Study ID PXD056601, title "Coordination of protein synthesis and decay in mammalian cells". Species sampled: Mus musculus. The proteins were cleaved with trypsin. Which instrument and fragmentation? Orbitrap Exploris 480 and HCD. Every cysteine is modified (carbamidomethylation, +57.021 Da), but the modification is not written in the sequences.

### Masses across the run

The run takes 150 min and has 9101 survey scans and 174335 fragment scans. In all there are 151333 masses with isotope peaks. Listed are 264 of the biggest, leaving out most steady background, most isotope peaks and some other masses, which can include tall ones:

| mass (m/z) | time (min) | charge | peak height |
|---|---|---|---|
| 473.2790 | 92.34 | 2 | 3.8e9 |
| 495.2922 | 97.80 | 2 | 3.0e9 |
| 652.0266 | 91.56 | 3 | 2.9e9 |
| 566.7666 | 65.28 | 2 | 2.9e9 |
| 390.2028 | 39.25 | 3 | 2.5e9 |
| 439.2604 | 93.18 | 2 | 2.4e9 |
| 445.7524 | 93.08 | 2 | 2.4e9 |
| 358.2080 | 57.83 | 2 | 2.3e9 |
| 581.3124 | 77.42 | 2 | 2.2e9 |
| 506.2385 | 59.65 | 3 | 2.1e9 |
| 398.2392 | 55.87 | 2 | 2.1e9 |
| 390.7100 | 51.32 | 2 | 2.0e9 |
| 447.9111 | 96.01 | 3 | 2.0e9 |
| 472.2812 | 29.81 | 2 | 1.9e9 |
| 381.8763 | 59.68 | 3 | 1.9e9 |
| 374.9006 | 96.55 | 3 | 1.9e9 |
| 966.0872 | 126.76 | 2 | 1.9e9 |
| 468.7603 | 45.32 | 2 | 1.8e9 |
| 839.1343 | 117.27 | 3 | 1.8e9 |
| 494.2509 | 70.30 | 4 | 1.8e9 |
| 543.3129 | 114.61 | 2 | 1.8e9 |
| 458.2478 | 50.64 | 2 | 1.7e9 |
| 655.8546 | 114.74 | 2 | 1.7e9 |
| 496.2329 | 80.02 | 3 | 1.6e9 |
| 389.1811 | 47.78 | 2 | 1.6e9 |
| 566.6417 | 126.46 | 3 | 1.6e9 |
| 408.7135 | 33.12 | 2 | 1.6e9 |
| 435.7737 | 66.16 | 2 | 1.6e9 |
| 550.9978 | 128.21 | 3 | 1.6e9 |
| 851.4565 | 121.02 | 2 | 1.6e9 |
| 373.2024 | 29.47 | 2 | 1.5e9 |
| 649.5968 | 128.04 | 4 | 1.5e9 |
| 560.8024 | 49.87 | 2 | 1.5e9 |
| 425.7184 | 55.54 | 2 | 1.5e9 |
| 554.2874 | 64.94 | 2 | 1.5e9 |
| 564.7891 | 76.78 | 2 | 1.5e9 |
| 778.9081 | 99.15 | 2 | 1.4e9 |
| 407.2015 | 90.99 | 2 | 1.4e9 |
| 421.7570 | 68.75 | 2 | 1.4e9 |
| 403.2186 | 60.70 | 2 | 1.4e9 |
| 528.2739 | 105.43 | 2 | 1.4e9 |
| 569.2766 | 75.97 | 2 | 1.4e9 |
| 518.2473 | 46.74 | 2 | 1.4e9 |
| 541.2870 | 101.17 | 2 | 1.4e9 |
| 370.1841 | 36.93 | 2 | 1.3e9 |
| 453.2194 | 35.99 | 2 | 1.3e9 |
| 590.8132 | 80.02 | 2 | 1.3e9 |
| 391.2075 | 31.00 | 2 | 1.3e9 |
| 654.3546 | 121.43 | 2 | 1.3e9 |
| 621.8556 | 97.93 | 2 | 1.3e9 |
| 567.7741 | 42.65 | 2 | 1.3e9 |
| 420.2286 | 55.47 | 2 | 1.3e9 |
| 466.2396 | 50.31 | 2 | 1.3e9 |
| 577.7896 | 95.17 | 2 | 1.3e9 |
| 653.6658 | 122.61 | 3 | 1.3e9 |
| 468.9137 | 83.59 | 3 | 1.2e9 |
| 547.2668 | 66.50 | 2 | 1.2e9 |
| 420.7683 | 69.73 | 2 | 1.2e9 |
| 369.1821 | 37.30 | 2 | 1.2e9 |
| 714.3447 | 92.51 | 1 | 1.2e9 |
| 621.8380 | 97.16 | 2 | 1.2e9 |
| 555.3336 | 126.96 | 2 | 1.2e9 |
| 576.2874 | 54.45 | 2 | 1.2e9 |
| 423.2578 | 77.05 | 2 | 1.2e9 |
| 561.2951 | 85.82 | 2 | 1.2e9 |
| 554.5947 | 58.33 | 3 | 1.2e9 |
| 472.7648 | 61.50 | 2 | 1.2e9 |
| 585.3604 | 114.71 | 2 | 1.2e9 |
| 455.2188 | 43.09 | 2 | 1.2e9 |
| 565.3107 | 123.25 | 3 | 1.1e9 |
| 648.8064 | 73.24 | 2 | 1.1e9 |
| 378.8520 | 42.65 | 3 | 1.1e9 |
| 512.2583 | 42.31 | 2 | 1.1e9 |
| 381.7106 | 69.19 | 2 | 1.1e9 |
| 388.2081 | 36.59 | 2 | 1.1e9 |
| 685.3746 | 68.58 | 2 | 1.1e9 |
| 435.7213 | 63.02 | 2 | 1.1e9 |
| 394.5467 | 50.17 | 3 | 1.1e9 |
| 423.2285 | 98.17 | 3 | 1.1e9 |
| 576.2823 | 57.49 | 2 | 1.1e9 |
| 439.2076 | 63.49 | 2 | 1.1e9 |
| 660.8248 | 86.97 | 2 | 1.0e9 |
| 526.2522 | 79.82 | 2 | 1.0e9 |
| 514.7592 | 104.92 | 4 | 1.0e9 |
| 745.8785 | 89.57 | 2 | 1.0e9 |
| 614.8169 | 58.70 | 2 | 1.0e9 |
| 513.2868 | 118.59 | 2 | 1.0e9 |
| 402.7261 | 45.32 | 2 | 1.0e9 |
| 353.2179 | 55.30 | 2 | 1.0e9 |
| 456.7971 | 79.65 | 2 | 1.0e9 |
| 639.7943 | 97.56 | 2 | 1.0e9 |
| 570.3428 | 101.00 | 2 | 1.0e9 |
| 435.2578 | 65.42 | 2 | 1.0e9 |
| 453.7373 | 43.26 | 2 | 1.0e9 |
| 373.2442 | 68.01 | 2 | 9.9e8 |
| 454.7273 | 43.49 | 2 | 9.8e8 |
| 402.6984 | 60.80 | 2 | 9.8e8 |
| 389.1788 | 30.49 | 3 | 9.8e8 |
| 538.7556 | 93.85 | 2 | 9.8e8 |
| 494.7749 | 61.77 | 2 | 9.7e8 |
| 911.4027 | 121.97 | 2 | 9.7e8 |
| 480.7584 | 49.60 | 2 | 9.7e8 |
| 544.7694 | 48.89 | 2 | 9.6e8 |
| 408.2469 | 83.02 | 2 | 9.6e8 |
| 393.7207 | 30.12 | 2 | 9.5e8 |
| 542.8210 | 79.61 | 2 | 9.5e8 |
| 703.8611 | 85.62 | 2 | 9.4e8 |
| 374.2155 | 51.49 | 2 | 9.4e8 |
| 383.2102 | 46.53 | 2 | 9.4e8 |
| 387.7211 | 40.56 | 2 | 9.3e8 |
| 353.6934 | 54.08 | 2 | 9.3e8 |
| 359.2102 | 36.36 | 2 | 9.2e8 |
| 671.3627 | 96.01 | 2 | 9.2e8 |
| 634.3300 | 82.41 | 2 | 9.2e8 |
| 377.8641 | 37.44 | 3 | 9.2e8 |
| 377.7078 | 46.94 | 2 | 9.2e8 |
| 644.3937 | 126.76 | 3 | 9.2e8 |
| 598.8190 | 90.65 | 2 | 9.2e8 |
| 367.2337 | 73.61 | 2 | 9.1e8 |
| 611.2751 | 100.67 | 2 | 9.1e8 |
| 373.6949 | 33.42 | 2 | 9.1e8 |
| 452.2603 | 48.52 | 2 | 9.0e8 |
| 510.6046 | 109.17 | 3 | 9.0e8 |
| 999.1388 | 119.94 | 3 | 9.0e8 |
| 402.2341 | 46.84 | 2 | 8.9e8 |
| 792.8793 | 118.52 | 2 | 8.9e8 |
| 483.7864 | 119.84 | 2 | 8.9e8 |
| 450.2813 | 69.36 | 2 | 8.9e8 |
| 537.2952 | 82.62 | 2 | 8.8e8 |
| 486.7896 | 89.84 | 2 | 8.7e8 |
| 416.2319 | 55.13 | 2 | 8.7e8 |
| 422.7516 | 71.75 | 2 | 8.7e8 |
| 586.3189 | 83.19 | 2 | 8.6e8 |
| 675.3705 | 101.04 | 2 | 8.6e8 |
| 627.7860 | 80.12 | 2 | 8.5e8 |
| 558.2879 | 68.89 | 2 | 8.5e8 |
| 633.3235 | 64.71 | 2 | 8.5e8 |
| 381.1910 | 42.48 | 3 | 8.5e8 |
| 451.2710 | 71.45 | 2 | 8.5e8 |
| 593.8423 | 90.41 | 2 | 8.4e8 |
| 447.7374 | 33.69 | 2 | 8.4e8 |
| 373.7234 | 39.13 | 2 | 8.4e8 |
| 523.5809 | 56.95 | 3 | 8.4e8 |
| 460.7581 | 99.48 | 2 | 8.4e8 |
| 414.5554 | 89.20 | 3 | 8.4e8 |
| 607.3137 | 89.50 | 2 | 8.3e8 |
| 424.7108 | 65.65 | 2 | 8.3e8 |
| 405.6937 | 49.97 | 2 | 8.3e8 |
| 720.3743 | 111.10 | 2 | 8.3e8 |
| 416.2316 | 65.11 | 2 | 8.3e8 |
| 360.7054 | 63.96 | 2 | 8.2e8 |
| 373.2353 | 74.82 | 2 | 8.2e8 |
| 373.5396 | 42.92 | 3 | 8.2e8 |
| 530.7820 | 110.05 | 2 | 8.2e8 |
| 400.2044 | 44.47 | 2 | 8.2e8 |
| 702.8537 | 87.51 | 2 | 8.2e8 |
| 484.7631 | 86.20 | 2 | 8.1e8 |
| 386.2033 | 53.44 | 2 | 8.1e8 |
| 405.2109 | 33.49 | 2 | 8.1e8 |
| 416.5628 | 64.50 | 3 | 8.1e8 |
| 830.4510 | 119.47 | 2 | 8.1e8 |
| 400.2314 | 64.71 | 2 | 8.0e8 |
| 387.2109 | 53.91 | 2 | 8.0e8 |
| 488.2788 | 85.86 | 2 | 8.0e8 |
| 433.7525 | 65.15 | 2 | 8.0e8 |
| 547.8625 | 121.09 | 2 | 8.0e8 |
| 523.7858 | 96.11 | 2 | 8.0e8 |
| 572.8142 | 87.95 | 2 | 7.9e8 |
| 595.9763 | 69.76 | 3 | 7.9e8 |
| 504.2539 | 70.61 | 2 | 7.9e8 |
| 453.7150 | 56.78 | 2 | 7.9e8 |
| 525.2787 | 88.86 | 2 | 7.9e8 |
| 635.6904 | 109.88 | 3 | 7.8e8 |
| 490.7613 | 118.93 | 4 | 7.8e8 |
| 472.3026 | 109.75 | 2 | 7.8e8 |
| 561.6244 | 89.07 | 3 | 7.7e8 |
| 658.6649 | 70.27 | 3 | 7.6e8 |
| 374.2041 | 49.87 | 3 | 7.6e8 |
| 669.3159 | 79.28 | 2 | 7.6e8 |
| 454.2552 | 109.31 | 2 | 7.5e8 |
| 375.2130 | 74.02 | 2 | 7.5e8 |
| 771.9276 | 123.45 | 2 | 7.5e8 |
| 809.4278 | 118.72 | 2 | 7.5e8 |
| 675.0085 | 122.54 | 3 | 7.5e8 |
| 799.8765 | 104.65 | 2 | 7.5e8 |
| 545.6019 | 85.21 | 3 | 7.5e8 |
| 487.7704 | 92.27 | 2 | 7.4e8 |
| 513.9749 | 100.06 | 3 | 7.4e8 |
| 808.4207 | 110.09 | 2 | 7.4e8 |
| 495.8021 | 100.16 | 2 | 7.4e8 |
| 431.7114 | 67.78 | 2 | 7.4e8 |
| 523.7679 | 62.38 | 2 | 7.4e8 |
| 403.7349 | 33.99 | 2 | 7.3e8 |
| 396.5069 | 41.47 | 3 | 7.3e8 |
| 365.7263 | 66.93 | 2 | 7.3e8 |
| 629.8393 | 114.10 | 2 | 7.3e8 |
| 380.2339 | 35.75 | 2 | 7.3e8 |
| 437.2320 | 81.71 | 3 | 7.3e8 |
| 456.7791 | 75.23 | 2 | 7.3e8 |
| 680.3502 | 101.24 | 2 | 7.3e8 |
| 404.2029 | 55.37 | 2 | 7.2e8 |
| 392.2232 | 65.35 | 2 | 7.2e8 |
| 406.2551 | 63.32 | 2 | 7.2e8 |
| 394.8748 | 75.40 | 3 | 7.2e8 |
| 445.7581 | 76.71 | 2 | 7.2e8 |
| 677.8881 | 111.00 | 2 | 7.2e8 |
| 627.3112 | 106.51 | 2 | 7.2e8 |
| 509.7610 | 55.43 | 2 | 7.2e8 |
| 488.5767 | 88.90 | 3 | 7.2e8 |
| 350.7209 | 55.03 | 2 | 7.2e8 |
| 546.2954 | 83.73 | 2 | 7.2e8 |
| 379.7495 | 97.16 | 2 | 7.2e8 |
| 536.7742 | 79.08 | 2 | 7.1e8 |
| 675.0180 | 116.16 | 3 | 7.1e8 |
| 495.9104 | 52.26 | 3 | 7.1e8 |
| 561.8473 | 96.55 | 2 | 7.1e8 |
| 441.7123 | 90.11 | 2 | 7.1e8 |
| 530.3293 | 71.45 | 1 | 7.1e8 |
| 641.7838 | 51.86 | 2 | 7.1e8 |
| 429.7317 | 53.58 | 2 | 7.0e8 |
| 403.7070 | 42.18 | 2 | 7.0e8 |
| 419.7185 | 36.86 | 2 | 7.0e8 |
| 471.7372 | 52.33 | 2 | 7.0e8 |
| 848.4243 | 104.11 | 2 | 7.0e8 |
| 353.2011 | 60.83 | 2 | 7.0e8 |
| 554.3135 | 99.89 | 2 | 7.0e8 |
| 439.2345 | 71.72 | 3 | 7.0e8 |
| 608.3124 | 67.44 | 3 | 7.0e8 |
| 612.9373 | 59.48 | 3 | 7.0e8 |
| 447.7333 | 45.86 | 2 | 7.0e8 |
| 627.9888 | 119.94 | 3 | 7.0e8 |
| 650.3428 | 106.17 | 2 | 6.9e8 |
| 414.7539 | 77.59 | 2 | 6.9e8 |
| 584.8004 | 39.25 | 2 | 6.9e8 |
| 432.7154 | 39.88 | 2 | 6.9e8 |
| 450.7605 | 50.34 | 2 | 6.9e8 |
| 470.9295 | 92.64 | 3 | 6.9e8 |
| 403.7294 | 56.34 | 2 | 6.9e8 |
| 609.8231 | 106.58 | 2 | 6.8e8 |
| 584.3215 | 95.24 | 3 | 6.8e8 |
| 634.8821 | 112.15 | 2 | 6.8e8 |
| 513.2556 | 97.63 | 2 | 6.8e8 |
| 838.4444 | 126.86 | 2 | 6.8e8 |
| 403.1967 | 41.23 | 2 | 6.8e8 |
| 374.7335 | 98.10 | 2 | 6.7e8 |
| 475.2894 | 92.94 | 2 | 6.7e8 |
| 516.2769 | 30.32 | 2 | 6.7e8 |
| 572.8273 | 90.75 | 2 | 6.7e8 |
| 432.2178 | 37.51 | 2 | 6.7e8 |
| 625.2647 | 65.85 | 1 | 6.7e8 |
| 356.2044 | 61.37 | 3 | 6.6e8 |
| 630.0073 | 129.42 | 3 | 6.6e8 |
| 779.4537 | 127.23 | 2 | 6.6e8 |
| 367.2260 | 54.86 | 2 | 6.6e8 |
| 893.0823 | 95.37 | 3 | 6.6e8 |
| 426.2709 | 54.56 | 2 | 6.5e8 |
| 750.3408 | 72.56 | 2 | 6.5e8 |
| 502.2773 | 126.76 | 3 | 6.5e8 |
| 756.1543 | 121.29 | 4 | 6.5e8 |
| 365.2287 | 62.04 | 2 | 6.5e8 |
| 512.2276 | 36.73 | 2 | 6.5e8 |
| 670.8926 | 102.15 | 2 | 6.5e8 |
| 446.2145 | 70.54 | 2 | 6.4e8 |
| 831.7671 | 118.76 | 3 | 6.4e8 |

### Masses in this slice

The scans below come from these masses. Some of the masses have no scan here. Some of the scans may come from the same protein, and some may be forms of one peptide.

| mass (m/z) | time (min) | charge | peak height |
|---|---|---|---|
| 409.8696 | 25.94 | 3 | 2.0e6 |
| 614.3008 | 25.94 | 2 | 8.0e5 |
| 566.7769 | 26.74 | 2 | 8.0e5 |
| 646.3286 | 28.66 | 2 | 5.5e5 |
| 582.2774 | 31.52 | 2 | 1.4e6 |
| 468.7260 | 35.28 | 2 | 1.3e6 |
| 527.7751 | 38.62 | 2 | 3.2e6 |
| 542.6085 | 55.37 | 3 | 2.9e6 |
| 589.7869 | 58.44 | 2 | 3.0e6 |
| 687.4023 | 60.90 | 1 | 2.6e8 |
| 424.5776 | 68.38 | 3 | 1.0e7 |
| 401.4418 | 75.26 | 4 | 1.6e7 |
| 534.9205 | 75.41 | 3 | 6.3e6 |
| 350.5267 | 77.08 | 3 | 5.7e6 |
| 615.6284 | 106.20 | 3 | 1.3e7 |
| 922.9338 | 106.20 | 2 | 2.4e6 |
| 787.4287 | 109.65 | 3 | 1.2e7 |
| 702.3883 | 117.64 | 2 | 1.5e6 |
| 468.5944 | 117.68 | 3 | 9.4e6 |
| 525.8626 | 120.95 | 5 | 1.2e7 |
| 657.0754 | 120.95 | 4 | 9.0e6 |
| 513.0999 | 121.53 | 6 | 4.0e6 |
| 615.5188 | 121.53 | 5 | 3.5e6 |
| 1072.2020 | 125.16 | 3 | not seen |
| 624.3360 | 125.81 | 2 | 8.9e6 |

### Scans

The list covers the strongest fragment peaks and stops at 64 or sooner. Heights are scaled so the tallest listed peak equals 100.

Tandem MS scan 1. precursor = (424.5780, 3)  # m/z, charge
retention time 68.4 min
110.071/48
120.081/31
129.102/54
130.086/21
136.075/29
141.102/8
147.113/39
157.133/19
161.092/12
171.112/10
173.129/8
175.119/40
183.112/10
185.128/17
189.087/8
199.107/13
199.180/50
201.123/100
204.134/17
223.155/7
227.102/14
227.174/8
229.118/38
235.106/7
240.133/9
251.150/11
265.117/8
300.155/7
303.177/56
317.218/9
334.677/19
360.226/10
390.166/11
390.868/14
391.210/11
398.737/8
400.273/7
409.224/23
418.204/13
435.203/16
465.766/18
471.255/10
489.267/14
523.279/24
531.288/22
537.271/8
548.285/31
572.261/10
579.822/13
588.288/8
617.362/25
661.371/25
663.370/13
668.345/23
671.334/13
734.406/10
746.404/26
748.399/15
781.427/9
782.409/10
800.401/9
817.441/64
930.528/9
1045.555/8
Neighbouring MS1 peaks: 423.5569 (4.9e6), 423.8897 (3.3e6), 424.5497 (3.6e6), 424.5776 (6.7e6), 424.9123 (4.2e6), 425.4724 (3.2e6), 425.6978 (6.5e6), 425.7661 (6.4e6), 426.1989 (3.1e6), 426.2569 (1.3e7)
ID: LLDIAEKENVK
Reliability: confident, 99%
Source protein: Replication factor C subunit 4 (Rfc4, Q99J62)
Peak identities: y1 = 147.113, y3 = 360.226, y4 = 489.267, y5 = 617.362, y6 = 746.404, y7 = 817.441, y7++ = 409.224, y8 = 930.528, y8++ = 465.766, y9 = 1045.555, y9++ = 523.279, y10++ = 579.822, b2 = 227.174, y1-H2O = 129.102, y1-NH3 = 130.086, y4-H2O = 471.255, a2 = 199.180, DIA internal = 300.155

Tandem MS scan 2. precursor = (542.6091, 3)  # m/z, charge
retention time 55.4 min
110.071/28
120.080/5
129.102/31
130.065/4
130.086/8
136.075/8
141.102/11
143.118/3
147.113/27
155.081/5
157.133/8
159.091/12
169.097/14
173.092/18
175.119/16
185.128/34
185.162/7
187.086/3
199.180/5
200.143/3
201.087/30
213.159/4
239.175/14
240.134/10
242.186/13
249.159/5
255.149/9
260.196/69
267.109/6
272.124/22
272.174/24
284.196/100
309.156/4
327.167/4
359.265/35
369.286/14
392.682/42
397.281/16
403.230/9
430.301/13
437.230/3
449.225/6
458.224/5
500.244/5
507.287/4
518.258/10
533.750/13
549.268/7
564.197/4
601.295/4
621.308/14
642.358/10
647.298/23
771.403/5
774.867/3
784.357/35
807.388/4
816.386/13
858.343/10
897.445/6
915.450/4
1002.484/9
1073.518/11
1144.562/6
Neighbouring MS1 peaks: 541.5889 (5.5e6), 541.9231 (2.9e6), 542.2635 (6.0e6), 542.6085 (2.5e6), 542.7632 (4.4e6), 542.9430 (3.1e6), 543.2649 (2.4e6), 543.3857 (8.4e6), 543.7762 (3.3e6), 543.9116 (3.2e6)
ID: AEALPAASVSQTHESK
Reliability: confident, 99%
Source protein: WASH complex subunit 2 (Washc2, Q6PGL7)
Peak identities: y1 = 147.113, y4 = 500.244, y5 = 601.295, y7 = 816.386, y8 = 915.450, y8++ = 458.224, y9 = 1002.484, y10 = 1073.518, y11 = 1144.562, y12++ = 621.308, b2 = 201.087, b3 = 272.124, y1-H2O = 129.102, y1-NH3 = 130.086, y8-H2O = 897.445, y8-H2O++ = 449.225, a2 = 173.092, PAA internal = 240.134, PAAS internal = 327.167, imm(H) = 110.071

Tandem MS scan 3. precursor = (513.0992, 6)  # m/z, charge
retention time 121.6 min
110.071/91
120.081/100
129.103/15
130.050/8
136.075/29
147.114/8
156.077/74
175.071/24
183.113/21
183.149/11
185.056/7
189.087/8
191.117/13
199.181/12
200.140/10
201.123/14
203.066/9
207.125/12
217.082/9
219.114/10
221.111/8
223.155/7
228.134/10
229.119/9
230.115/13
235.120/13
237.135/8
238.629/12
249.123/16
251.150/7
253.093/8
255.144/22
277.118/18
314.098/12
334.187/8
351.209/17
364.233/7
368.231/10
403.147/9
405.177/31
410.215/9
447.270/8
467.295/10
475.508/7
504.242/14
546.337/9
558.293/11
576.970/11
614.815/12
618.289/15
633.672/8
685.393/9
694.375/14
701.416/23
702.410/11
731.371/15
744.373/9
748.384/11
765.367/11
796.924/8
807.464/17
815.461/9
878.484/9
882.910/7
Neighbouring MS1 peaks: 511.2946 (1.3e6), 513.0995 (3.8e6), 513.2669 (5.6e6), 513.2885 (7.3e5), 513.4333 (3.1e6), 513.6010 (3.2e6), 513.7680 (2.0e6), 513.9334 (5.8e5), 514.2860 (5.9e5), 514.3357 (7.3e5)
ID: FEQVNLLDSEAVHHLIHDFQPHVIVH
Reliability: confident, 99%
Source protein: Methionine adenosyltransferase 2 subunit beta (Mat2b, Q99LB6)
Peak identities: y1 = 156.077, y2 = 255.144, y3 = 368.231, y4 = 467.295, y6 = 701.416, y6++ = 351.209, y10++ = 614.815, y10+++ = 410.215, y14+++ = 576.970, y16+++ = 633.672, b2 = 277.118, b3 = 405.177, b4 = 504.242, b5 = 618.289, b6 = 731.371, y2-H2O = 237.135, a2 = 249.123, DS-CO internal = 175.071, DS-H2O internal = 185.056, SE-CO internal = 189.087, QV-CO internal = 200.140, LD-CO internal = 201.123, DS internal = 203.066, PH-CO internal = 207.125, SE internal = 217.082, HL-CO internal = 223.155, QV internal = 228.134, LD internal = 229.119, PH internal = 235.120, HL internal = 251.150, HD internal = 253.093, PHV internal = 334.187, HLI internal = 364.233, DSEA internal = 403.147, PHVI internal = 447.270, PHVIV internal = 546.337, imm(H) = 110.071, imm(F) = 120.081

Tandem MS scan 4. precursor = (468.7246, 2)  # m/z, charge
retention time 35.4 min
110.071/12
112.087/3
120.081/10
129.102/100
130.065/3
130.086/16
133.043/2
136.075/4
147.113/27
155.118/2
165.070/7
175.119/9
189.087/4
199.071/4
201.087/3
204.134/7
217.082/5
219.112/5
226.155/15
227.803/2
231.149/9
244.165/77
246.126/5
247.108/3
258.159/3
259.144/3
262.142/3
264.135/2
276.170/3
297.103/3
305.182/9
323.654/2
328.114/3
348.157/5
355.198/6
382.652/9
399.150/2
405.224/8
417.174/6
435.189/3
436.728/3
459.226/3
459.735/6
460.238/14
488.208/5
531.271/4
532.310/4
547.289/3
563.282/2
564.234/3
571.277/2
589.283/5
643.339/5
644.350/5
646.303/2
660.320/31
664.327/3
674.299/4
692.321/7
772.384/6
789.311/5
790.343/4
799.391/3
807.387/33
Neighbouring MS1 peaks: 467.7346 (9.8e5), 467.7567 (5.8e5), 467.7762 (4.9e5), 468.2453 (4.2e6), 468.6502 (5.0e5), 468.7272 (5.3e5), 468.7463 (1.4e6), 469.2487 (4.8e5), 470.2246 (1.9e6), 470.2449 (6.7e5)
ID: EAFSTEPR
Reliability: possible, 60%
Runners-up: M[Oxidation]QENITGK (unlikely, 15%)
The fragments do not clearly separate these candidates.
Source protein: Disks large-associated protein 3 (Dlgap3, Q6PFD5), if the peptide is right
Peak identities (best match): y1 = 175.119, y5 = 589.283, y7 = 807.387, b2 = 201.087, b3 = 348.157, b4 = 435.189, y5-H2O = 571.277, b4-H2O = 417.174, imm(R-NH3) = 112.087, imm(F) = 120.081

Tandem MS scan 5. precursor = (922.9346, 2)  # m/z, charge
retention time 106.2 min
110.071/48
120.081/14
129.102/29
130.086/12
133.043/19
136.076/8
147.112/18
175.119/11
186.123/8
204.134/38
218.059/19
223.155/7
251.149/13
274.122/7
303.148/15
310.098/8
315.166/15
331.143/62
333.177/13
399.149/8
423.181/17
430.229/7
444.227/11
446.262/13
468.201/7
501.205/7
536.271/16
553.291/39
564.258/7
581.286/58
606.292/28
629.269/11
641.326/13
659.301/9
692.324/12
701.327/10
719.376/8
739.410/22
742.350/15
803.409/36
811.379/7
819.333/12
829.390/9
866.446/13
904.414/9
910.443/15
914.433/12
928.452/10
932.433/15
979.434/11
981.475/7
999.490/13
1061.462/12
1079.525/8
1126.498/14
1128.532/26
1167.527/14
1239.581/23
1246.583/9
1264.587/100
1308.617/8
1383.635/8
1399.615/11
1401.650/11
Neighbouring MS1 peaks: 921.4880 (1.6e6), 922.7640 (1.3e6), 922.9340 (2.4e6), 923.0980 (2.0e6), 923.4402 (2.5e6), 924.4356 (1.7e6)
ID: CGIIHPGEDFLCLEGK
Reliability: possible, 50%
Runners-up: CGILHPGEDFLCLEGK (possible, 50%)
The sequence fits with Ile and with Leu.
Source protein: Plasma membrane calcium-transporting ATPase 1 (Atp2b1, G5E829) (or a close relative)
Peak identities (best match): y1 = 147.112, y2 = 204.134, y3 = 333.177, y4 = 446.262, y5 = 606.292, y6 = 719.376, y7 = 866.446, y8 = 981.475, y10 = 1167.527, y11 = 1264.587, y12 = 1401.650, y12++ = 701.327, b2 = 218.059, b3 = 331.143, b4 = 444.227, b5 = 581.286, b9 = 979.434, b10 = 1126.498, b11 = 1239.581, b12 = 1399.615, y1-H2O = 129.102, y1-NH3 = 130.086, y2-H2O = 186.123, y3-H2O = 315.166, y11-H2O = 1246.583, y12-H2O = 1383.635, y12-H2O++ = 692.324, a1 = 133.043, a3 = 303.148, a5 = 553.291, IH-CO internal = 223.155, IH internal = 251.149, LC internal = 274.122, PGED internal = 399.149, PGEDFL internal = 659.301, imm(H) = 110.071, imm(F) = 120.081
Probably co-isolated: AYHEQLSVAEITNACFEPANQM[Oxidation]VK, 3+, precursor 922.77. Ions: b5 = 629.269, b6 = 742.350, y7 = 803.409, b8 = 928.452, b9 = 999.490, y9 = 1079.525, b10 = 1128.532

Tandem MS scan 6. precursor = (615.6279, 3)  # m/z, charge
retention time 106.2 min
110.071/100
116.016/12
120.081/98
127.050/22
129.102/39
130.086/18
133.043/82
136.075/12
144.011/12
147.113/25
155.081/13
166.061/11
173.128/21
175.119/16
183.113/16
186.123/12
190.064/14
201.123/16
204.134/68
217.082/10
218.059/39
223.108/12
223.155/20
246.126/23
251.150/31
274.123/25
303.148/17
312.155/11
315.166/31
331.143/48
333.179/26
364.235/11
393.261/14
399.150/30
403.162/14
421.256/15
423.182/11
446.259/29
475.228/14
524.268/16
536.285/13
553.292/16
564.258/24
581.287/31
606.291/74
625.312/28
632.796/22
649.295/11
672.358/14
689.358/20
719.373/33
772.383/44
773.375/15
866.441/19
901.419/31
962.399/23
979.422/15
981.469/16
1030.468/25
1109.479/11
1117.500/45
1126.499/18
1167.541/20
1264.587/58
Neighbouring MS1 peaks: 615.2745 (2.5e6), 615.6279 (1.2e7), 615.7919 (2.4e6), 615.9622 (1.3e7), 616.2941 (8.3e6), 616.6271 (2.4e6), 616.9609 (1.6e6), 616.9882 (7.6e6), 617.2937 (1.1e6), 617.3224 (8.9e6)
ID: CGIIHPGEDFLCLEGK
Reliability: possible, 50%
Runners-up: CGILHPGEDFLCLEGK (possible, 50%)
The sequence fits with Ile and with Leu.
Source protein: Plasma membrane calcium-transporting ATPase 1 (Atp2b1, G5E829) (or a close relative)
Peak identities (best match): y1 = 147.113, y2 = 204.134, y3 = 333.179, y4 = 446.259, y5 = 606.291, y6 = 719.373, y7 = 866.441, y8 = 981.469, y10 = 1167.541, y11 = 1264.587, y11++ = 632.796, b2 = 218.059, b3 = 331.143, b5 = 581.287, b9 = 979.422, b10 = 1126.499, y1-H2O = 129.102, y1-NH3 = 130.086, y2-H2O = 186.123, y3-H2O = 315.166, a1 = 133.043, a2 = 190.064, a3 = 303.148, a5 = 553.292, PG internal = 155.081, IH-CO internal = 223.155, LC-CO internal = 246.126, IH internal = 251.150, LC internal = 274.123, IIH internal = 364.235, PGED internal = 399.150, CLE internal = 403.162, GIIH internal = 421.256, imm(H) = 110.071, imm(F) = 120.081

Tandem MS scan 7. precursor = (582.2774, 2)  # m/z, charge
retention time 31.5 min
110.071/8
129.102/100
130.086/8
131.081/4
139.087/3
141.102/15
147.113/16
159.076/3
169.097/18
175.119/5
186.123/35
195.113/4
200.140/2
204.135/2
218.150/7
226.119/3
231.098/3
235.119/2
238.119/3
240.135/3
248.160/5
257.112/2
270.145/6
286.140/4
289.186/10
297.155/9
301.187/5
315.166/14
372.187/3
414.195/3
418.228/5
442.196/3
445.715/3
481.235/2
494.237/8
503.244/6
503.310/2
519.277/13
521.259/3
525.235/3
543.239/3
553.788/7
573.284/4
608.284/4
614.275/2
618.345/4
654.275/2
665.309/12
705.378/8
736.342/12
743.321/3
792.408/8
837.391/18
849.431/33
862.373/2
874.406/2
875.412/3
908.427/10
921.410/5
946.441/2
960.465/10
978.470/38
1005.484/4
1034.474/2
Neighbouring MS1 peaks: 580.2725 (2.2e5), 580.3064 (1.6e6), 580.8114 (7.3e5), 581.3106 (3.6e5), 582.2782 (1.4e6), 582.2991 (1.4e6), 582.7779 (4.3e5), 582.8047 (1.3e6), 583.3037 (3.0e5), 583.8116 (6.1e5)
ID: GTPATAGSSGETK
Reliability: confident, 99%
Source protein: Replication factor C subunit 4 (Rfc4, Q99J62)
Peak identities: y1 = 147.113, y2 = 248.160, y5 = 521.259, y6 = 608.284, y7 = 665.309, y8 = 736.342, y9 = 837.391, y10 = 908.427, y11 = 1005.484, y11++ = 503.244, b2 = 159.076, y1-H2O = 129.102, y1-NH3 = 130.086, y10-H2O++ = 445.715, y11-H2O++ = 494.237, b3-H2O = 238.119, b6-H2O = 481.235, a2 = 131.081, TPA internal = 270.145
Probably co-isolated: GKEGSSVTEAAK, 2+, precursor 582.30. Ions: b2 = 186.123, y2 = 218.150, y3 = 289.186, b3 = 315.166, b4 = 372.187, y4 = 418.228, y5 = 519.277, y6 = 618.345, y7 = 705.378, y8 = 792.408, y9 = 849.431, b9 = 875.412, b10 = 946.441, y10 = 978.470

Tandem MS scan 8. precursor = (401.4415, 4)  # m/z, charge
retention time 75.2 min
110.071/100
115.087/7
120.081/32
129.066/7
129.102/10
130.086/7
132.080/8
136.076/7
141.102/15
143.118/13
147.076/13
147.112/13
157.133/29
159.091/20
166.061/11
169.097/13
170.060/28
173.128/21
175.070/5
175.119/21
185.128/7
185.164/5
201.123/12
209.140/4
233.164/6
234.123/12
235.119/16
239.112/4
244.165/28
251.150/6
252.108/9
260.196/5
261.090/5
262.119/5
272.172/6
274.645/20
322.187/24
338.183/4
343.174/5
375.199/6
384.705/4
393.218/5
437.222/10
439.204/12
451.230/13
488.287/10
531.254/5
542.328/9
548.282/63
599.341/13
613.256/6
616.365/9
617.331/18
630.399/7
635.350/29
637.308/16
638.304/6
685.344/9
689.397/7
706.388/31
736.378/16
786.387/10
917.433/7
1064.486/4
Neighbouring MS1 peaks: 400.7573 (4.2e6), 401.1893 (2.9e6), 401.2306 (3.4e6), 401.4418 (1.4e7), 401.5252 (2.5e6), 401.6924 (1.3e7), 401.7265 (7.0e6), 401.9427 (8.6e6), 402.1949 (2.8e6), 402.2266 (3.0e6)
ID: SSIHNFMTHPEFR
Reliability: confident, 99%
Source protein: Plasma membrane calcium-transporting ATPase 1 (Atp2b1, G5E829)
Peak identities: y1 = 175.119, y2 = 322.187, y3 = 451.230, y4 = 548.282, y4++ = 274.645, y5 = 685.344, y5++ = 343.174, y6 = 786.387, y7 = 917.433, y10+++ = 439.204, b2 = 175.070, y4-NH3 = 531.254, a2 = 147.076, SIH internal = 338.183, imm(H) = 110.071, imm(F) = 120.081

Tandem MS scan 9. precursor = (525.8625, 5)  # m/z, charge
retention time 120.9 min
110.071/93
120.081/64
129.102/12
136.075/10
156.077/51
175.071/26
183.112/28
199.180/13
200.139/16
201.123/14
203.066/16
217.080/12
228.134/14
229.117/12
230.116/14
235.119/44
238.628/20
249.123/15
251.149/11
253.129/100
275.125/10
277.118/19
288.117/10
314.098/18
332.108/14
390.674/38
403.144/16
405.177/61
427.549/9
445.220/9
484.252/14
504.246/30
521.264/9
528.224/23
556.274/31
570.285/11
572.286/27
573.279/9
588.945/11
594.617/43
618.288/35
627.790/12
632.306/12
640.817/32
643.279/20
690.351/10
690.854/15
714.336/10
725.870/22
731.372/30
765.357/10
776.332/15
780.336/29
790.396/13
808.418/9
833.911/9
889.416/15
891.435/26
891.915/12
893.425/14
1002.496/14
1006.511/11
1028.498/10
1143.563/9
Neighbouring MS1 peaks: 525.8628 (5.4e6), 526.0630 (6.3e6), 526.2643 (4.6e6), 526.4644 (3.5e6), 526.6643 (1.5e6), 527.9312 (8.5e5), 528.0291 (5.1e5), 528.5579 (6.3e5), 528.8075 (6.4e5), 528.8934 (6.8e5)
Relative to scan 3, this peptide measures about 448.28 Da lighter. Recurring here: that scan's b2, b3, b4, b5, b6 and y1. Shifted by that mass, divided by the ion's charge: scan 3's y10++ to 390.674 (y6++ here), y14+++ to 427.549 (y10+++ here), y16+++ to 484.252 (y12+++ here).
ID: FEQVNLLDSEAVHHLIHDFQPH
Reliability: confident, 99%
Source protein: Methionine adenosyltransferase 2 subunit beta (Mat2b, Q99LB6)
Peak identities: y1 = 156.077, y2 = 253.129, y5 = 643.279, y6 = 780.336, y6++ = 390.674, y7 = 893.425, y8 = 1006.511, y9 = 1143.563, y9++ = 572.286, y10++ = 640.817, y10+++ = 427.549, y11++ = 690.351, y12++ = 725.870, y12+++ = 484.252, y13++ = 790.396, y14++ = 833.911, y14+++ = 556.274, y15+++ = 594.617, y16+++ = 632.306, b2 = 277.118, b3 = 405.177, b4 = 504.246, b5 = 618.288, b6 = 731.372, y2-H2O = 235.119, b9-H2O = 1028.498, a2 = 249.123, DS-CO internal = 175.071, QV-CO internal = 200.139, LD-CO internal = 201.123, DS internal = 203.066, SE internal = 217.080, QV internal = 228.134, LD internal = 229.117, HL internal = 251.149, HH internal = 275.125, SEA internal = 288.117, DSE-H2O internal = 314.098, DSE internal = 332.108, DSEA internal = 403.144, imm(H) = 110.071, imm(F) = 120.081, y11++ M+1 = 690.854

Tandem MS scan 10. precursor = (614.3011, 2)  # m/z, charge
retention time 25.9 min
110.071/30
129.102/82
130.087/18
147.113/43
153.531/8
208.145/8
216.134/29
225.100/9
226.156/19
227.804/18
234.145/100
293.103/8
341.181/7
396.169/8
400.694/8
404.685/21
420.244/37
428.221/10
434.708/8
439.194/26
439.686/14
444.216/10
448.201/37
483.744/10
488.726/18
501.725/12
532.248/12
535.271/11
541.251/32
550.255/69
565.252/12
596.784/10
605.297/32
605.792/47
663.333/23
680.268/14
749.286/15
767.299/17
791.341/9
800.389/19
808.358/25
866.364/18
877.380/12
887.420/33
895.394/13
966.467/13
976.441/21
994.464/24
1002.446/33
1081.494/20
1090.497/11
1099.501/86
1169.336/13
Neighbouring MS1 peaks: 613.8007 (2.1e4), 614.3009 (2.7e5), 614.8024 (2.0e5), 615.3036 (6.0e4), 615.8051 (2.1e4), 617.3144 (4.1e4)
ID: KPDSHQDSVSK
Reliability: confident, 99%
Source protein: WASH complex subunit 2 (Washc2, Q6PGL7)
Peak identities: y1 = 147.113, y2 = 234.145, y4 = 420.244, y5 = 535.271, y6 = 663.333, y7 = 800.389, y7++ = 400.694, y8 = 887.420, y8++ = 444.216, y9 = 1002.446, y9++ = 501.725, y10 = 1099.501, y10++ = 550.255, b2 = 226.156, b3 = 341.181, b4 = 428.221, b7 = 808.358, b7++ = 404.685, b8 = 895.394, b8++ = 448.201, b9 = 994.464, b10 = 1081.494, b10++ = 541.251, y1-H2O = 129.102, y1-NH3 = 130.087, y2-H2O = 216.134, b2-H2O = 208.145, b7-NH3 = 791.341, b7-NH3++ = 396.169, b8-H2O = 877.380, b8-H2O++ = 439.194, b8-NH3++ = 439.686, b9-H2O = 976.441, b9-H2O++ = 488.726, b10-H2O++ = 532.248, a9 = 966.467, precursor-H2O++ = 605.297, precursor-NH3++ = 605.792, SH internal = 225.100, PDSHQD internal = 680.268, imm(H) = 110.071

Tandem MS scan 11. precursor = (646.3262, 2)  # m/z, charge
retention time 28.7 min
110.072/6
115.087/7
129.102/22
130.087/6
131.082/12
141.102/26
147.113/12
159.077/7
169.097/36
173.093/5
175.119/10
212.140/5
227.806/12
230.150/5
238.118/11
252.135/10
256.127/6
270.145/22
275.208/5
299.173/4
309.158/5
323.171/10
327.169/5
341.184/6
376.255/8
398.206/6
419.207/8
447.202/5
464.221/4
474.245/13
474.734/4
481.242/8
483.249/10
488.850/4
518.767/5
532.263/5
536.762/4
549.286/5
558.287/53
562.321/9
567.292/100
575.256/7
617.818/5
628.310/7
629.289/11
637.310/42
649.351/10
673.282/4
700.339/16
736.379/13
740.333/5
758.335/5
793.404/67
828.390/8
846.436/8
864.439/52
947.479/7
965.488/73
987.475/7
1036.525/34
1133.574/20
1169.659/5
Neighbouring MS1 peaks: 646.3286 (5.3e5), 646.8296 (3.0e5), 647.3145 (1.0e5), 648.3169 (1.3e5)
Compared with scan 7, the neutral mass is about 128.10 Da heavier. Recurring here: scan 7's b2 and y1. Moved by the same mass: scan 7's y2 to 376.255 (y3 here), y5 to 649.351 (y6 here), y6 to 736.379 (y7 here), y7 to 793.404 (y8 here), y8 to 864.439 (y9 here).
ID: GTPATAGSSGETKK
Reliability: confident, 99%
Source protein: Replication factor C subunit 4 (Rfc4, Q99J62)
Peak identities: y1 = 147.113, y2 = 275.208, y3 = 376.255, y5 = 562.321, y6 = 649.351, y7 = 736.379, y8 = 793.404, y9 = 864.439, y10 = 965.488, y10++ = 483.249, y11 = 1036.525, y11++ = 518.767, y12 = 1133.574, y12++ = 567.292, y13++ = 617.818, b2 = 159.077, b3 = 256.127, b4 = 327.169, y1-H2O = 129.102, y1-NH3 = 130.087, y9-H2O = 846.436, y10-H2O = 947.479, y10-H2O++ = 474.245, y10-NH3++ = 474.734, y12-H2O++ = 558.287, b3-H2O = 238.118, b4-H2O = 309.158, b6-H2O = 481.242, a2 = 131.082, a4 = 299.173, PA-CO internal = 141.102, PA internal = 169.097, AT internal = 173.093, TK-H2O internal = 212.140, TK internal = 230.150, TPA-H2O internal = 252.135, TPA internal = 270.145, PATA internal = 341.184, PATAG internal = 398.206

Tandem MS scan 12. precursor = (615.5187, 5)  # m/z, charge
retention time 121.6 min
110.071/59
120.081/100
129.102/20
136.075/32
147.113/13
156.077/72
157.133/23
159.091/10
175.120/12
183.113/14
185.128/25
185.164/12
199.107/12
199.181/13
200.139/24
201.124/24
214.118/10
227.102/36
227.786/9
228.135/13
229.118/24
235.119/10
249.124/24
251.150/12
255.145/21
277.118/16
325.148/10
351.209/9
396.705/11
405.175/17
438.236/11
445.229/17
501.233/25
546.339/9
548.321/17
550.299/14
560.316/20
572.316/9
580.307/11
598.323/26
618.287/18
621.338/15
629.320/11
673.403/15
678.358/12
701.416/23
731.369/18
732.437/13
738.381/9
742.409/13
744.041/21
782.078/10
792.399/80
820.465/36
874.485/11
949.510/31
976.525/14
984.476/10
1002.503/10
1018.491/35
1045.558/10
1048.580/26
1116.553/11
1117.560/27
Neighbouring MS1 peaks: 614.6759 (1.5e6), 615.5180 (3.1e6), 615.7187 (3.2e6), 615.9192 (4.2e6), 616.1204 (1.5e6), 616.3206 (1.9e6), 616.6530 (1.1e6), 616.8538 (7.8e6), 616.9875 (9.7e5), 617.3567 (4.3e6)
The same neutral mass as scan 3, in a different charge state and at about the same time. The peaks in common include scan 3's b2, b3, b5, b6, y1, y2, y6 and y6++.
ID: FEQVNLLDSEAVHHLIHDFQPHVIVH
Reliability: probable, 90%
Source protein: Methionine adenosyltransferase 2 subunit beta (Mat2b, Q99LB6)
Peak identities: y1 = 156.077, y2 = 255.145, y6 = 701.416, y6++ = 351.209, y8 = 976.525, y19+++ = 744.041, b2 = 277.118, b3 = 405.175, b5 = 618.287, b6 = 731.369, a2 = 249.124, AVHH internal = 445.229, PHVIV internal = 546.339, imm(H) = 110.071, imm(F) = 120.081

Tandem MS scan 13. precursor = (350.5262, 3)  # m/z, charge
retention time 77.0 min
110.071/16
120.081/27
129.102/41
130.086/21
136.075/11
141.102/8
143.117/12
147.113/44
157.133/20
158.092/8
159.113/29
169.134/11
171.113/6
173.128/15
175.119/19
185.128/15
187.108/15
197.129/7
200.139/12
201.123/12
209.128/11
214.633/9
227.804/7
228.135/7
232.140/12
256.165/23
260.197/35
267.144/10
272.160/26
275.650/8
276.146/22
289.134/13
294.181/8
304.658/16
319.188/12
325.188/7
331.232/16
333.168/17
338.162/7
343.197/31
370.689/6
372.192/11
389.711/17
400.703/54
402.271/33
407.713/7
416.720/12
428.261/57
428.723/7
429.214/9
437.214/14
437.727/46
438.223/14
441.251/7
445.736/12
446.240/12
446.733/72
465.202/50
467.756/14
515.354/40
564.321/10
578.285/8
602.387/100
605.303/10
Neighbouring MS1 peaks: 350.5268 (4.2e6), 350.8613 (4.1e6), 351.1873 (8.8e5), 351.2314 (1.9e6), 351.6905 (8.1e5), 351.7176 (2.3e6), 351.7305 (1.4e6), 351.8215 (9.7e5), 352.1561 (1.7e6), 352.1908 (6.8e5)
ID: TIGVDFLER
Reliability: probable, 90%
Source protein: Ras-related protein Rab-23 (Rab23, P35288)
Peak identities: y1 = 175.119, y3++ = 209.128, y4 = 564.321, y6++ = 389.711, b3 = 272.160, y1-NH3 = 158.092, b2-H2O = 197.129, imm(F) = 120.081

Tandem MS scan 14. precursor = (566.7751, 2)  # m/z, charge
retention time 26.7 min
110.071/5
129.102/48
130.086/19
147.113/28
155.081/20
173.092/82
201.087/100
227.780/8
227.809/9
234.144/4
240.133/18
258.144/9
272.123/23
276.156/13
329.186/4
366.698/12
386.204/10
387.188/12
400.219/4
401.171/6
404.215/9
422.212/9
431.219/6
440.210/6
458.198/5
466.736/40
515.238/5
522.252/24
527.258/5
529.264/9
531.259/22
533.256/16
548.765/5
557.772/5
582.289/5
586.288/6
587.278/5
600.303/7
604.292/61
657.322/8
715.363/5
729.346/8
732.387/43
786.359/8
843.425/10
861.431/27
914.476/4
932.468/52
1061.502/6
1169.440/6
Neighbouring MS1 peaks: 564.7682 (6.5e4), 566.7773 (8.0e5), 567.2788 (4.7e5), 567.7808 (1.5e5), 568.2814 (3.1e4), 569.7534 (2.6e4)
ID: AEAEKAEQEK
Reliability: confident, 99%
Source protein: WASH complex subunit 2 (Washc2, Q6PGL7)
Peak identities: y1 = 147.113, y2 = 276.156, y3 = 404.215, y4 = 533.256, y5 = 604.292, y6 = 732.387, y6++ = 366.698, y7 = 861.431, y7++ = 431.219, y8 = 932.468, y8++ = 466.736, y9 = 1061.502, y9++ = 531.259, b2 = 201.087, b3 = 272.123, b4 = 401.171, b5 = 529.264, b6 = 600.303, b7 = 729.346, y1-H2O = 129.102, y1-NH3 = 130.086, y2-H2O = 258.144, y3-H2O = 386.204, y3-NH3 = 387.188, y5-H2O = 586.288, y6-NH3 = 715.363, y7-H2O = 843.425, y7-H2O++ = 422.212, y9-H2O++ = 522.252, b6-H2O = 582.289, a2 = 173.092, precursor-H2O++ = 557.772, AEKA internal = 400.219

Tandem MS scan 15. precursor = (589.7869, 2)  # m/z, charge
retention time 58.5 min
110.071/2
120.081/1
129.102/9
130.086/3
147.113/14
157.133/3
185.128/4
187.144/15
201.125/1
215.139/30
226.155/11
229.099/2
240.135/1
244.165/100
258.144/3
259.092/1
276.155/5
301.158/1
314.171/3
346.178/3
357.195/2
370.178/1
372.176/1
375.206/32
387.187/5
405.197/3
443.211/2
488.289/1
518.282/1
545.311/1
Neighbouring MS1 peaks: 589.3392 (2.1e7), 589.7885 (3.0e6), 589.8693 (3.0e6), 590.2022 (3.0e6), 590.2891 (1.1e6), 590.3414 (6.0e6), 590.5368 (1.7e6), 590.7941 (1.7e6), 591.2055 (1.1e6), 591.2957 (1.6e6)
ID: EVTNCESLVK
Reliability: possible, 60%
Runners-up: EEKKEEEEK at M+1 (unlikely, 15%)
The fragments do not clearly separate these candidates.
Source protein: Histone-lysine N-methyltransferase SETDB1 (Setdb1, O88974), if the peptide is right
Peak identities (best match): y1 = 147.113, y1-H2O = 129.102, y1-NH3 = 130.086, a2 = 201.125

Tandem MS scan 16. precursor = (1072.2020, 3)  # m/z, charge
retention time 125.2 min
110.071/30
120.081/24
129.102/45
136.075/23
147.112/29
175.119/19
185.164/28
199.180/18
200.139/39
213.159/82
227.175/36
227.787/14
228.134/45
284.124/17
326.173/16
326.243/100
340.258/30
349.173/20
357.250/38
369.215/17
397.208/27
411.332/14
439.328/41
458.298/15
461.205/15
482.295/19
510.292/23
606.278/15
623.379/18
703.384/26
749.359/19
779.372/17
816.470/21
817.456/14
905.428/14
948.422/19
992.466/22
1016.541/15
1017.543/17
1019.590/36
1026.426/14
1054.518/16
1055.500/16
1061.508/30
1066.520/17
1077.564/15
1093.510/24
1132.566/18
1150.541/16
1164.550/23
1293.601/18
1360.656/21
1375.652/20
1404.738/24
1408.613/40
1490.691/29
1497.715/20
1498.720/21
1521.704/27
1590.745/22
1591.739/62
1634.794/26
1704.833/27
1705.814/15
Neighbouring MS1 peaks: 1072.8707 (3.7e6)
ID: NLIDEGHAATQLVNQLHDAIIENENLSDK
Reliability: probable, 90%
Source protein: Replication factor C subunit 4 (Rfc4, Q99J62)
Peak identities: y1 = 147.112, y3 = 349.173, y8 = 948.422, y9 = 1061.508, y12 = 1360.656, y13 = 1497.715, y13++ = 749.359, b2 = 228.134, b7 = 779.372, b11 = 1150.541, b20++ = 1077.564, y1-H2O = 129.102, a2 = 200.139, precursor-NH3+++ = 1066.520, imm(H) = 110.071, y13 M+1 = 1498.720

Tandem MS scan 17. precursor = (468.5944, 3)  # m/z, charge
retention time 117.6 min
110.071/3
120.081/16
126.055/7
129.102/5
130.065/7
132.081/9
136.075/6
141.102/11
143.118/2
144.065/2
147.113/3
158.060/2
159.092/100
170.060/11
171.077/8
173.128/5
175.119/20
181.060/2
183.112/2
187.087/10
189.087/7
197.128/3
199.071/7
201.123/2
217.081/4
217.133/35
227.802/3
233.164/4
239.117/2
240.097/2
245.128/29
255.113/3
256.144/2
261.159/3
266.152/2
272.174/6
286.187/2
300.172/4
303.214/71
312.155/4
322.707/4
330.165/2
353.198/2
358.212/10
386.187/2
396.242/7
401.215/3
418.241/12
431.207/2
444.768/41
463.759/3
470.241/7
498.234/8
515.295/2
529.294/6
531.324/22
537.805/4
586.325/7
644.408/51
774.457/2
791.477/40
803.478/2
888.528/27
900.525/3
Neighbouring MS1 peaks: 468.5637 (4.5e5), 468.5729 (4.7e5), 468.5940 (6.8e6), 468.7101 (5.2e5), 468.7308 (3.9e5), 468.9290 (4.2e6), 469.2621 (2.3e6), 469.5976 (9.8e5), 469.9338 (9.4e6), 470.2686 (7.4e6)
ID: ESLWPFLIDKR
Reliability: confident, 99%
Source protein: Methionine adenosyltransferase 2 subunit beta (Mat2b, Q99LB6)
Peak identities: y1 = 175.119, y2 = 303.214, y3 = 418.241, y4 = 531.324, y5 = 644.408, y5++ = 322.707, y6 = 791.477, y6++ = 396.242, y7 = 888.528, y7++ = 444.768, y8++ = 537.805, b2 = 217.081, b3 = 330.165, y2-NH3 = 286.187, y3-NH3 = 401.215, y6-NH3 = 774.457, y8-NH3++ = 529.294, b2-H2O = 199.071, b3-H2O = 312.155, b4-H2O = 498.234, a2 = 189.087, SL-CO internal = 173.128, SL-H2O internal = 183.112, SL internal = 201.123, PF-CO internal = 217.133, FL-CO internal = 233.164, PF internal = 245.128, FL internal = 261.159, LW-CO internal = 272.174, LW internal = 300.172, PFL internal = 358.212, WPF internal = 431.207, PFLID internal = 586.325, imm(F) = 120.081, imm(W) = 159.092

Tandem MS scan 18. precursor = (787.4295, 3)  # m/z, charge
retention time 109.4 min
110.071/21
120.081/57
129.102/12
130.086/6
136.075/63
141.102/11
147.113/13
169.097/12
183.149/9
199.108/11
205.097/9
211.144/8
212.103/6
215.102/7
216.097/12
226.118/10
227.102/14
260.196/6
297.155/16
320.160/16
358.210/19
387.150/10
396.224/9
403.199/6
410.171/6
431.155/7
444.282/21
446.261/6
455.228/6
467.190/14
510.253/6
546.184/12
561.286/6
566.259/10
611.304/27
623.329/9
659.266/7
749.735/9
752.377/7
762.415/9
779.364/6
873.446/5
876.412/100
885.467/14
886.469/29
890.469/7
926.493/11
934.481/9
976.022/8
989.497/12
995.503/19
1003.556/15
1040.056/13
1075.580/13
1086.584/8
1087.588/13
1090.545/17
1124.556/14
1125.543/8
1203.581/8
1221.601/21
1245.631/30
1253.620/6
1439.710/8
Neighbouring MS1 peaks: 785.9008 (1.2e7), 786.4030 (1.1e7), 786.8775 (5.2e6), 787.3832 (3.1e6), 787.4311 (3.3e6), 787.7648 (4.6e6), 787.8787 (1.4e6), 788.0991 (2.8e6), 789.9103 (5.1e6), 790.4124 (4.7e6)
ID: IPAGAVSVLLGHPDVSGSTSAPSLK
Reliability: probable, 90%
Source protein: WASH complex subunit 2 (Washc2, Q6PGL7)
Peak identities: y1 = 147.113, y2 = 260.196, y4 = 444.282, y10 = 934.481, y13 = 1245.631, y15 = 1439.710, y19++ = 926.493, y20++ = 976.022, y22++ = 1040.056, y23++ = 1075.580, y24+++ = 749.735, b2 = 211.144, y1-H2O = 129.102, y1-NH3 = 130.086, a2 = 183.149, PAG internal = 226.118, PAGA internal = 297.155, PAGAV internal = 396.224, imm(H) = 110.071
Probably co-isolated: FGFPEGSVELYAEK, 2+, precursor 786.88. Ions: b2 = 205.097, y4 = 510.253, y6 = 752.377, y9 = 995.503, y11 = 1221.601

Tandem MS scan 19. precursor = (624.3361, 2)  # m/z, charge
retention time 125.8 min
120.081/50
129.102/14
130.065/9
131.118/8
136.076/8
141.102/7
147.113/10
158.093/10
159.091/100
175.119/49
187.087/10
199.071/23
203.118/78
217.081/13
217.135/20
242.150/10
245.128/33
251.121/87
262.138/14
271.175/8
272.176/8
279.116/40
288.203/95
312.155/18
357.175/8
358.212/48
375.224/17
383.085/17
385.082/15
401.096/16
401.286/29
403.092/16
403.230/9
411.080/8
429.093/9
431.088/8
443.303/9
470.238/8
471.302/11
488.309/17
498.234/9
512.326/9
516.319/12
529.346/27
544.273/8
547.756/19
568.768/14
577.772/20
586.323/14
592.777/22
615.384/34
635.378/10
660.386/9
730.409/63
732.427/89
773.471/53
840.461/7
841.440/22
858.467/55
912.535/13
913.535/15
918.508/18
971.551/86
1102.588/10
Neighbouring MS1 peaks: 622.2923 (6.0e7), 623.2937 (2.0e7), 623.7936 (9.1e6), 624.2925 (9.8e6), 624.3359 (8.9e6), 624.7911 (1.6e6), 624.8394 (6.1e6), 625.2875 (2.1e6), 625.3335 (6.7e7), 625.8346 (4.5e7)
Against scan 17, this peptide measures about 156.10 Da lighter. The peaks in common include that scan's b2. Moved by the same mass: scan 17's y2 to 147.113 (y1 here), y3 to 262.138 (y2 here), y4 to 375.224 (y3 here), y5 to 488.309 (y4 here), y6 to 635.378 (y5 here).
ID: ESLWPFLIDK
Reliability: confident, 99%
Source protein: Methionine adenosyltransferase 2 subunit beta (Mat2b, Q99LB6)
Peak identities: y1 = 147.113, y2 = 262.138, y3 = 375.224, y4 = 488.309, y5 = 635.378, y6 = 732.427, y7 = 918.508, b2 = 217.081, y1-H2O = 129.102, b2-H2O = 199.071, b3-H2O = 312.155, b4-H2O = 498.234, PFL internal = 358.212, PFLID internal = 586.323, imm(F) = 120.081, imm(W) = 159.091
Probably co-isolated: FMLQDVIDLR, 2+, precursor 625.34. Ions: y1 = 175.119, b2 = 279.116, y2 = 288.203, y3 = 403.230, y5 = 615.384, y6 = 730.409, y7 = 858.467, y8 = 971.551, y9 = 1102.588

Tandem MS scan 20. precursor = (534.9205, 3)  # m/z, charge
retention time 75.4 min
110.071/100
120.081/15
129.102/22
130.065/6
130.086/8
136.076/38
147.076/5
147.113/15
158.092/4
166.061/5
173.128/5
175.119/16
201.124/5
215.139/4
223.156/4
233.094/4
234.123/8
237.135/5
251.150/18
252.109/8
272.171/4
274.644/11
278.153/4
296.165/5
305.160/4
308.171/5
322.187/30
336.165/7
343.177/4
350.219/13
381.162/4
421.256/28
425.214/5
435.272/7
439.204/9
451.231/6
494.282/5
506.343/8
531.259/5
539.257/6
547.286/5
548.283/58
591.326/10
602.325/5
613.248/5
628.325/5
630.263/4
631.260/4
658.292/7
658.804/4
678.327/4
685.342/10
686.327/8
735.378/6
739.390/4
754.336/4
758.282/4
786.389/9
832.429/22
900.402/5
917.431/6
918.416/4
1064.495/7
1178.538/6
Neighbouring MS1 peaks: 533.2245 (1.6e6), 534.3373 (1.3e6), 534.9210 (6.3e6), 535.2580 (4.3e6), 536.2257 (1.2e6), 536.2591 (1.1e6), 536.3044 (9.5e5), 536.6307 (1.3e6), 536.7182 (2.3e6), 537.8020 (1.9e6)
The same neutral mass as scan 8, in a different charge state and at about the same time. The peaks in common include scan 8's y3, y4, y4++, y5, y5++, y6, y7 and y10+++.
ID: SSIHNFMTHPEFR
Reliability: confident, 99%
Source protein: Plasma membrane calcium-transporting ATPase 1 (Atp2b1, G5E829)
Peak identities: y1 = 175.119, y2 = 322.187, y3 = 451.231, y4 = 548.283, y4++ = 274.644, y5 = 685.342, y5++ = 343.177, y6 = 786.389, y7 = 917.431, y8 = 1064.495, y9 = 1178.538, y10+++ = 439.204, b4 = 425.214, b5 = 539.257, b6 = 686.327, b8 = 918.416, y1-NH3 = 158.092, y2-NH3 = 305.160, y4-NH3 = 531.259, b8-H2O = 900.402, a2 = 147.076, SI-CO internal = 173.128, SI internal = 201.124, IH-CO internal = 223.156, MT internal = 233.094, IH internal = 251.150, HN internal = 252.109, THP internal = 336.165, imm(H) = 110.071, imm(F) = 120.081

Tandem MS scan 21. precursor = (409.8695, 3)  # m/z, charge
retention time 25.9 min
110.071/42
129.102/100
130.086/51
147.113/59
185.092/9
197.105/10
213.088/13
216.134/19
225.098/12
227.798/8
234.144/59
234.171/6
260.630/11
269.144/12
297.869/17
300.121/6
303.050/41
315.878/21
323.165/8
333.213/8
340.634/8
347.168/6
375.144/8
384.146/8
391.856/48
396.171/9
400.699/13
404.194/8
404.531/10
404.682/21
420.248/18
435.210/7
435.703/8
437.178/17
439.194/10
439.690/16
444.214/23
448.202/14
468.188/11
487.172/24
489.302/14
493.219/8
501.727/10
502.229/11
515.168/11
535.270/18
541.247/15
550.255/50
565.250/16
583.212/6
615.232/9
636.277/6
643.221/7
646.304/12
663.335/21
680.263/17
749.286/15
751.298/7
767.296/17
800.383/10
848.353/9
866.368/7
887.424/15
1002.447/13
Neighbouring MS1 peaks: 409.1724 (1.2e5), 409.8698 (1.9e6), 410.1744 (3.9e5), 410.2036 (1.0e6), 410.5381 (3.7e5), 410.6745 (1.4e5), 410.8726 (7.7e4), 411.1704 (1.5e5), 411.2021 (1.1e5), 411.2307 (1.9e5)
Same neutral mass as scan 10, at another charge and at about the same time. Shared peaks include scan 10's y6, y7, y7++, y8, y8++, y9, y9++ and y10++.
ID: KPDSHQDSVSK
Reliability: confident, 99%
Source protein: WASH complex subunit 2 (Washc2, Q6PGL7)
Peak identities: y1 = 147.113, y2 = 234.144, y3 = 333.213, y4 = 420.248, y5 = 535.270, y6 = 663.335, y7 = 800.383, y7++ = 400.699, y8 = 887.424, y8++ = 444.214, y9 = 1002.447, y9++ = 501.727, y10++ = 550.255, b6++ = 347.168, b7++ = 404.682, b8++ = 448.202, b10++ = 541.247, y1-H2O = 129.102, y1-NH3 = 130.086, y2-H2O = 216.134, y6-NH3 = 646.304, y8-H2O++ = 435.210, y8-NH3++ = 435.703, y9-NH3++ = 493.219, b7-NH3++ = 396.171, b8-H2O++ = 439.194, b8-NH3++ = 439.690, precursor-NH3+++ = 404.194, PD-CO internal = 185.092, SH-CO internal = 197.105, PD internal = 213.088, SH internal = 225.098, PDSH internal = 437.178, PDSHQD internal = 680.263, imm(H) = 110.071, precursor-NH3+++ M+1 = 404.531, y9++ M+1 = 502.229

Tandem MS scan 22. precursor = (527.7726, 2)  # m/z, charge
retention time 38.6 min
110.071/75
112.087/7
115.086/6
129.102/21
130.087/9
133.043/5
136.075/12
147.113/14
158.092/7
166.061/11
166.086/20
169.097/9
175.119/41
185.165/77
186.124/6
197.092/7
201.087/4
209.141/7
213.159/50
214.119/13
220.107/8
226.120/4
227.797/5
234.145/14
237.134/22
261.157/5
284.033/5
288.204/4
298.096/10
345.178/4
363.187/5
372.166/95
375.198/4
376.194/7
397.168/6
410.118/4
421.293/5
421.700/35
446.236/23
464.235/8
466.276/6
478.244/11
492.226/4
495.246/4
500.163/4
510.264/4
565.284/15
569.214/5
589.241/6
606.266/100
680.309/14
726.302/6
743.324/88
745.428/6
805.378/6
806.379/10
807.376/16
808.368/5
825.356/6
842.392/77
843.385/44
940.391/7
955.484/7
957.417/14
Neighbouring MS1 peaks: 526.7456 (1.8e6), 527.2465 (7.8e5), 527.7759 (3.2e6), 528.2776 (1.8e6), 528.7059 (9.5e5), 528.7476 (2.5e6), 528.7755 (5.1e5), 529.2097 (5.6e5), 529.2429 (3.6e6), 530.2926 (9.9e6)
ID: VIVHCAAER
Reliability: confident, 99%
Source protein: Methionine adenosyltransferase 2 subunit beta (Mat2b, Q99LB6)
Peak identities: y1 = 175.119, y3 = 375.198, y4 = 446.236, y5 = 606.266, y6 = 743.324, y6++ = 372.166, y7 = 842.392, y7++ = 421.700, y8 = 955.484, y8++ = 478.244, b2 = 213.159, y1-NH3 = 158.092, y5-NH3 = 589.241, y6-NH3 = 726.302, a2 = 185.165, AE internal = 201.087, VH-CO internal = 209.141, VH internal = 237.134, HC internal = 298.096, VHC internal = 397.168, imm(H) = 110.071, imm(R-NH3) = 112.087, imm(C(cam)) = 133.043

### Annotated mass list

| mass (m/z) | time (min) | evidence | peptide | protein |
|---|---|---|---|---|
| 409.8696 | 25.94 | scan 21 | KPDSHQDSVSK | Washc2 |
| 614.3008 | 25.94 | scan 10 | KPDSHQDSVSK | Washc2 |
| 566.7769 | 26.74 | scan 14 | AEAEKAEQEK | Washc2 |
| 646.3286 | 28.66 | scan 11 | GTPATAGSSGETKK | Rfc4 |
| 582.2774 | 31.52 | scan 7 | GTPATAGSSGETK | Rfc4 |
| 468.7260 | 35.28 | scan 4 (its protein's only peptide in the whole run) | EAFSTEPR (uncertain) | Dlgap3, if the peptide is right (rests on one peptide) |
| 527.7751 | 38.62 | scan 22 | VIVHCAAER | Mat2b |
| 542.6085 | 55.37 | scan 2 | AEALPAASVSQTHESK | Washc2 |
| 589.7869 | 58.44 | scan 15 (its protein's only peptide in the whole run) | EVTNCESLVK (uncertain) | Setdb1, if the peptide is right (rests on one peptide) |
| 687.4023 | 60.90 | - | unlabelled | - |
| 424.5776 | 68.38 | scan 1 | LLDIAEKENVK | Rfc4 |
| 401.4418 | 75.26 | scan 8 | SSIHNFMTHPEFR | Atp2b1 |
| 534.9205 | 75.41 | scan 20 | SSIHNFMTHPEFR | Atp2b1 |
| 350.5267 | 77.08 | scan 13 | TIGVDFLER | Rab23 |
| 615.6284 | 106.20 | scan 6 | CGIIHPGEDFLCLEGK (I or L uncertain) | Atp2b1 (or a close relative) |
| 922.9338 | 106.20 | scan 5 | CGIIHPGEDFLCLEGK (I or L uncertain) | Atp2b1 (or a close relative) |
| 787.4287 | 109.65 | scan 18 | IPAGAVSVLLGHPDVSGSTSAPSLK | Washc2 |
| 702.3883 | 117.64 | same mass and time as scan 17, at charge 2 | ESLWPFLIDKR | Mat2b |
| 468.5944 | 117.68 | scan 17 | ESLWPFLIDKR | Mat2b |
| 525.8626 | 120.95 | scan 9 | FEQVNLLDSEAVHHLIHDFQPH | Mat2b |
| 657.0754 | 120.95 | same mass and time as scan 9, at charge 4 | FEQVNLLDSEAVHHLIHDFQPH | Mat2b |
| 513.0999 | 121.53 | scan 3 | FEQVNLLDSEAVHHLIHDFQPHVIVH | Mat2b |
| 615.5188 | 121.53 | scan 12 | FEQVNLLDSEAVHHLIHDFQPHVIVH | Mat2b |
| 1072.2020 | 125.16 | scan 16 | NLIDEGHAATQLVNQLHDAIIENENLSDK | Rfc4 |
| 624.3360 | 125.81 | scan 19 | ESLWPFLIDK | Mat2b |

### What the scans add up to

- Scans 1, 7, 11 and 16: 4 peptides of Replication factor C subunit 4 (Rfc4, Q99J62). These scans cover residues 21-34, 211-221 and 295-323 of its 364 residues.
- Scans 2, 10, 14, 18 and 21: 4 peptides of WASH complex subunit 2 (Washc2, Q6PGL7). These scans cover residues 110-119, 395-419, 489-504 and 1213-1223 of its 1334 residues.
- Scans 3, 9, 12, 17, 19 and 22: 5 peptides of Methionine adenosyltransferase 2 subunit beta (Mat2b, Q99LB6). These scans cover residues 67-97 and 317-327 of its 334 residues.
- Scans 5, 6, 8 and 20: 2 peptides of Plasma membrane calcium-transporting ATPase 1 (Atp2b1, G5E829). These scans cover residues 722-737 and 1139-1151 of its 1220 residues. 1 of the peptides could also come from a close relative.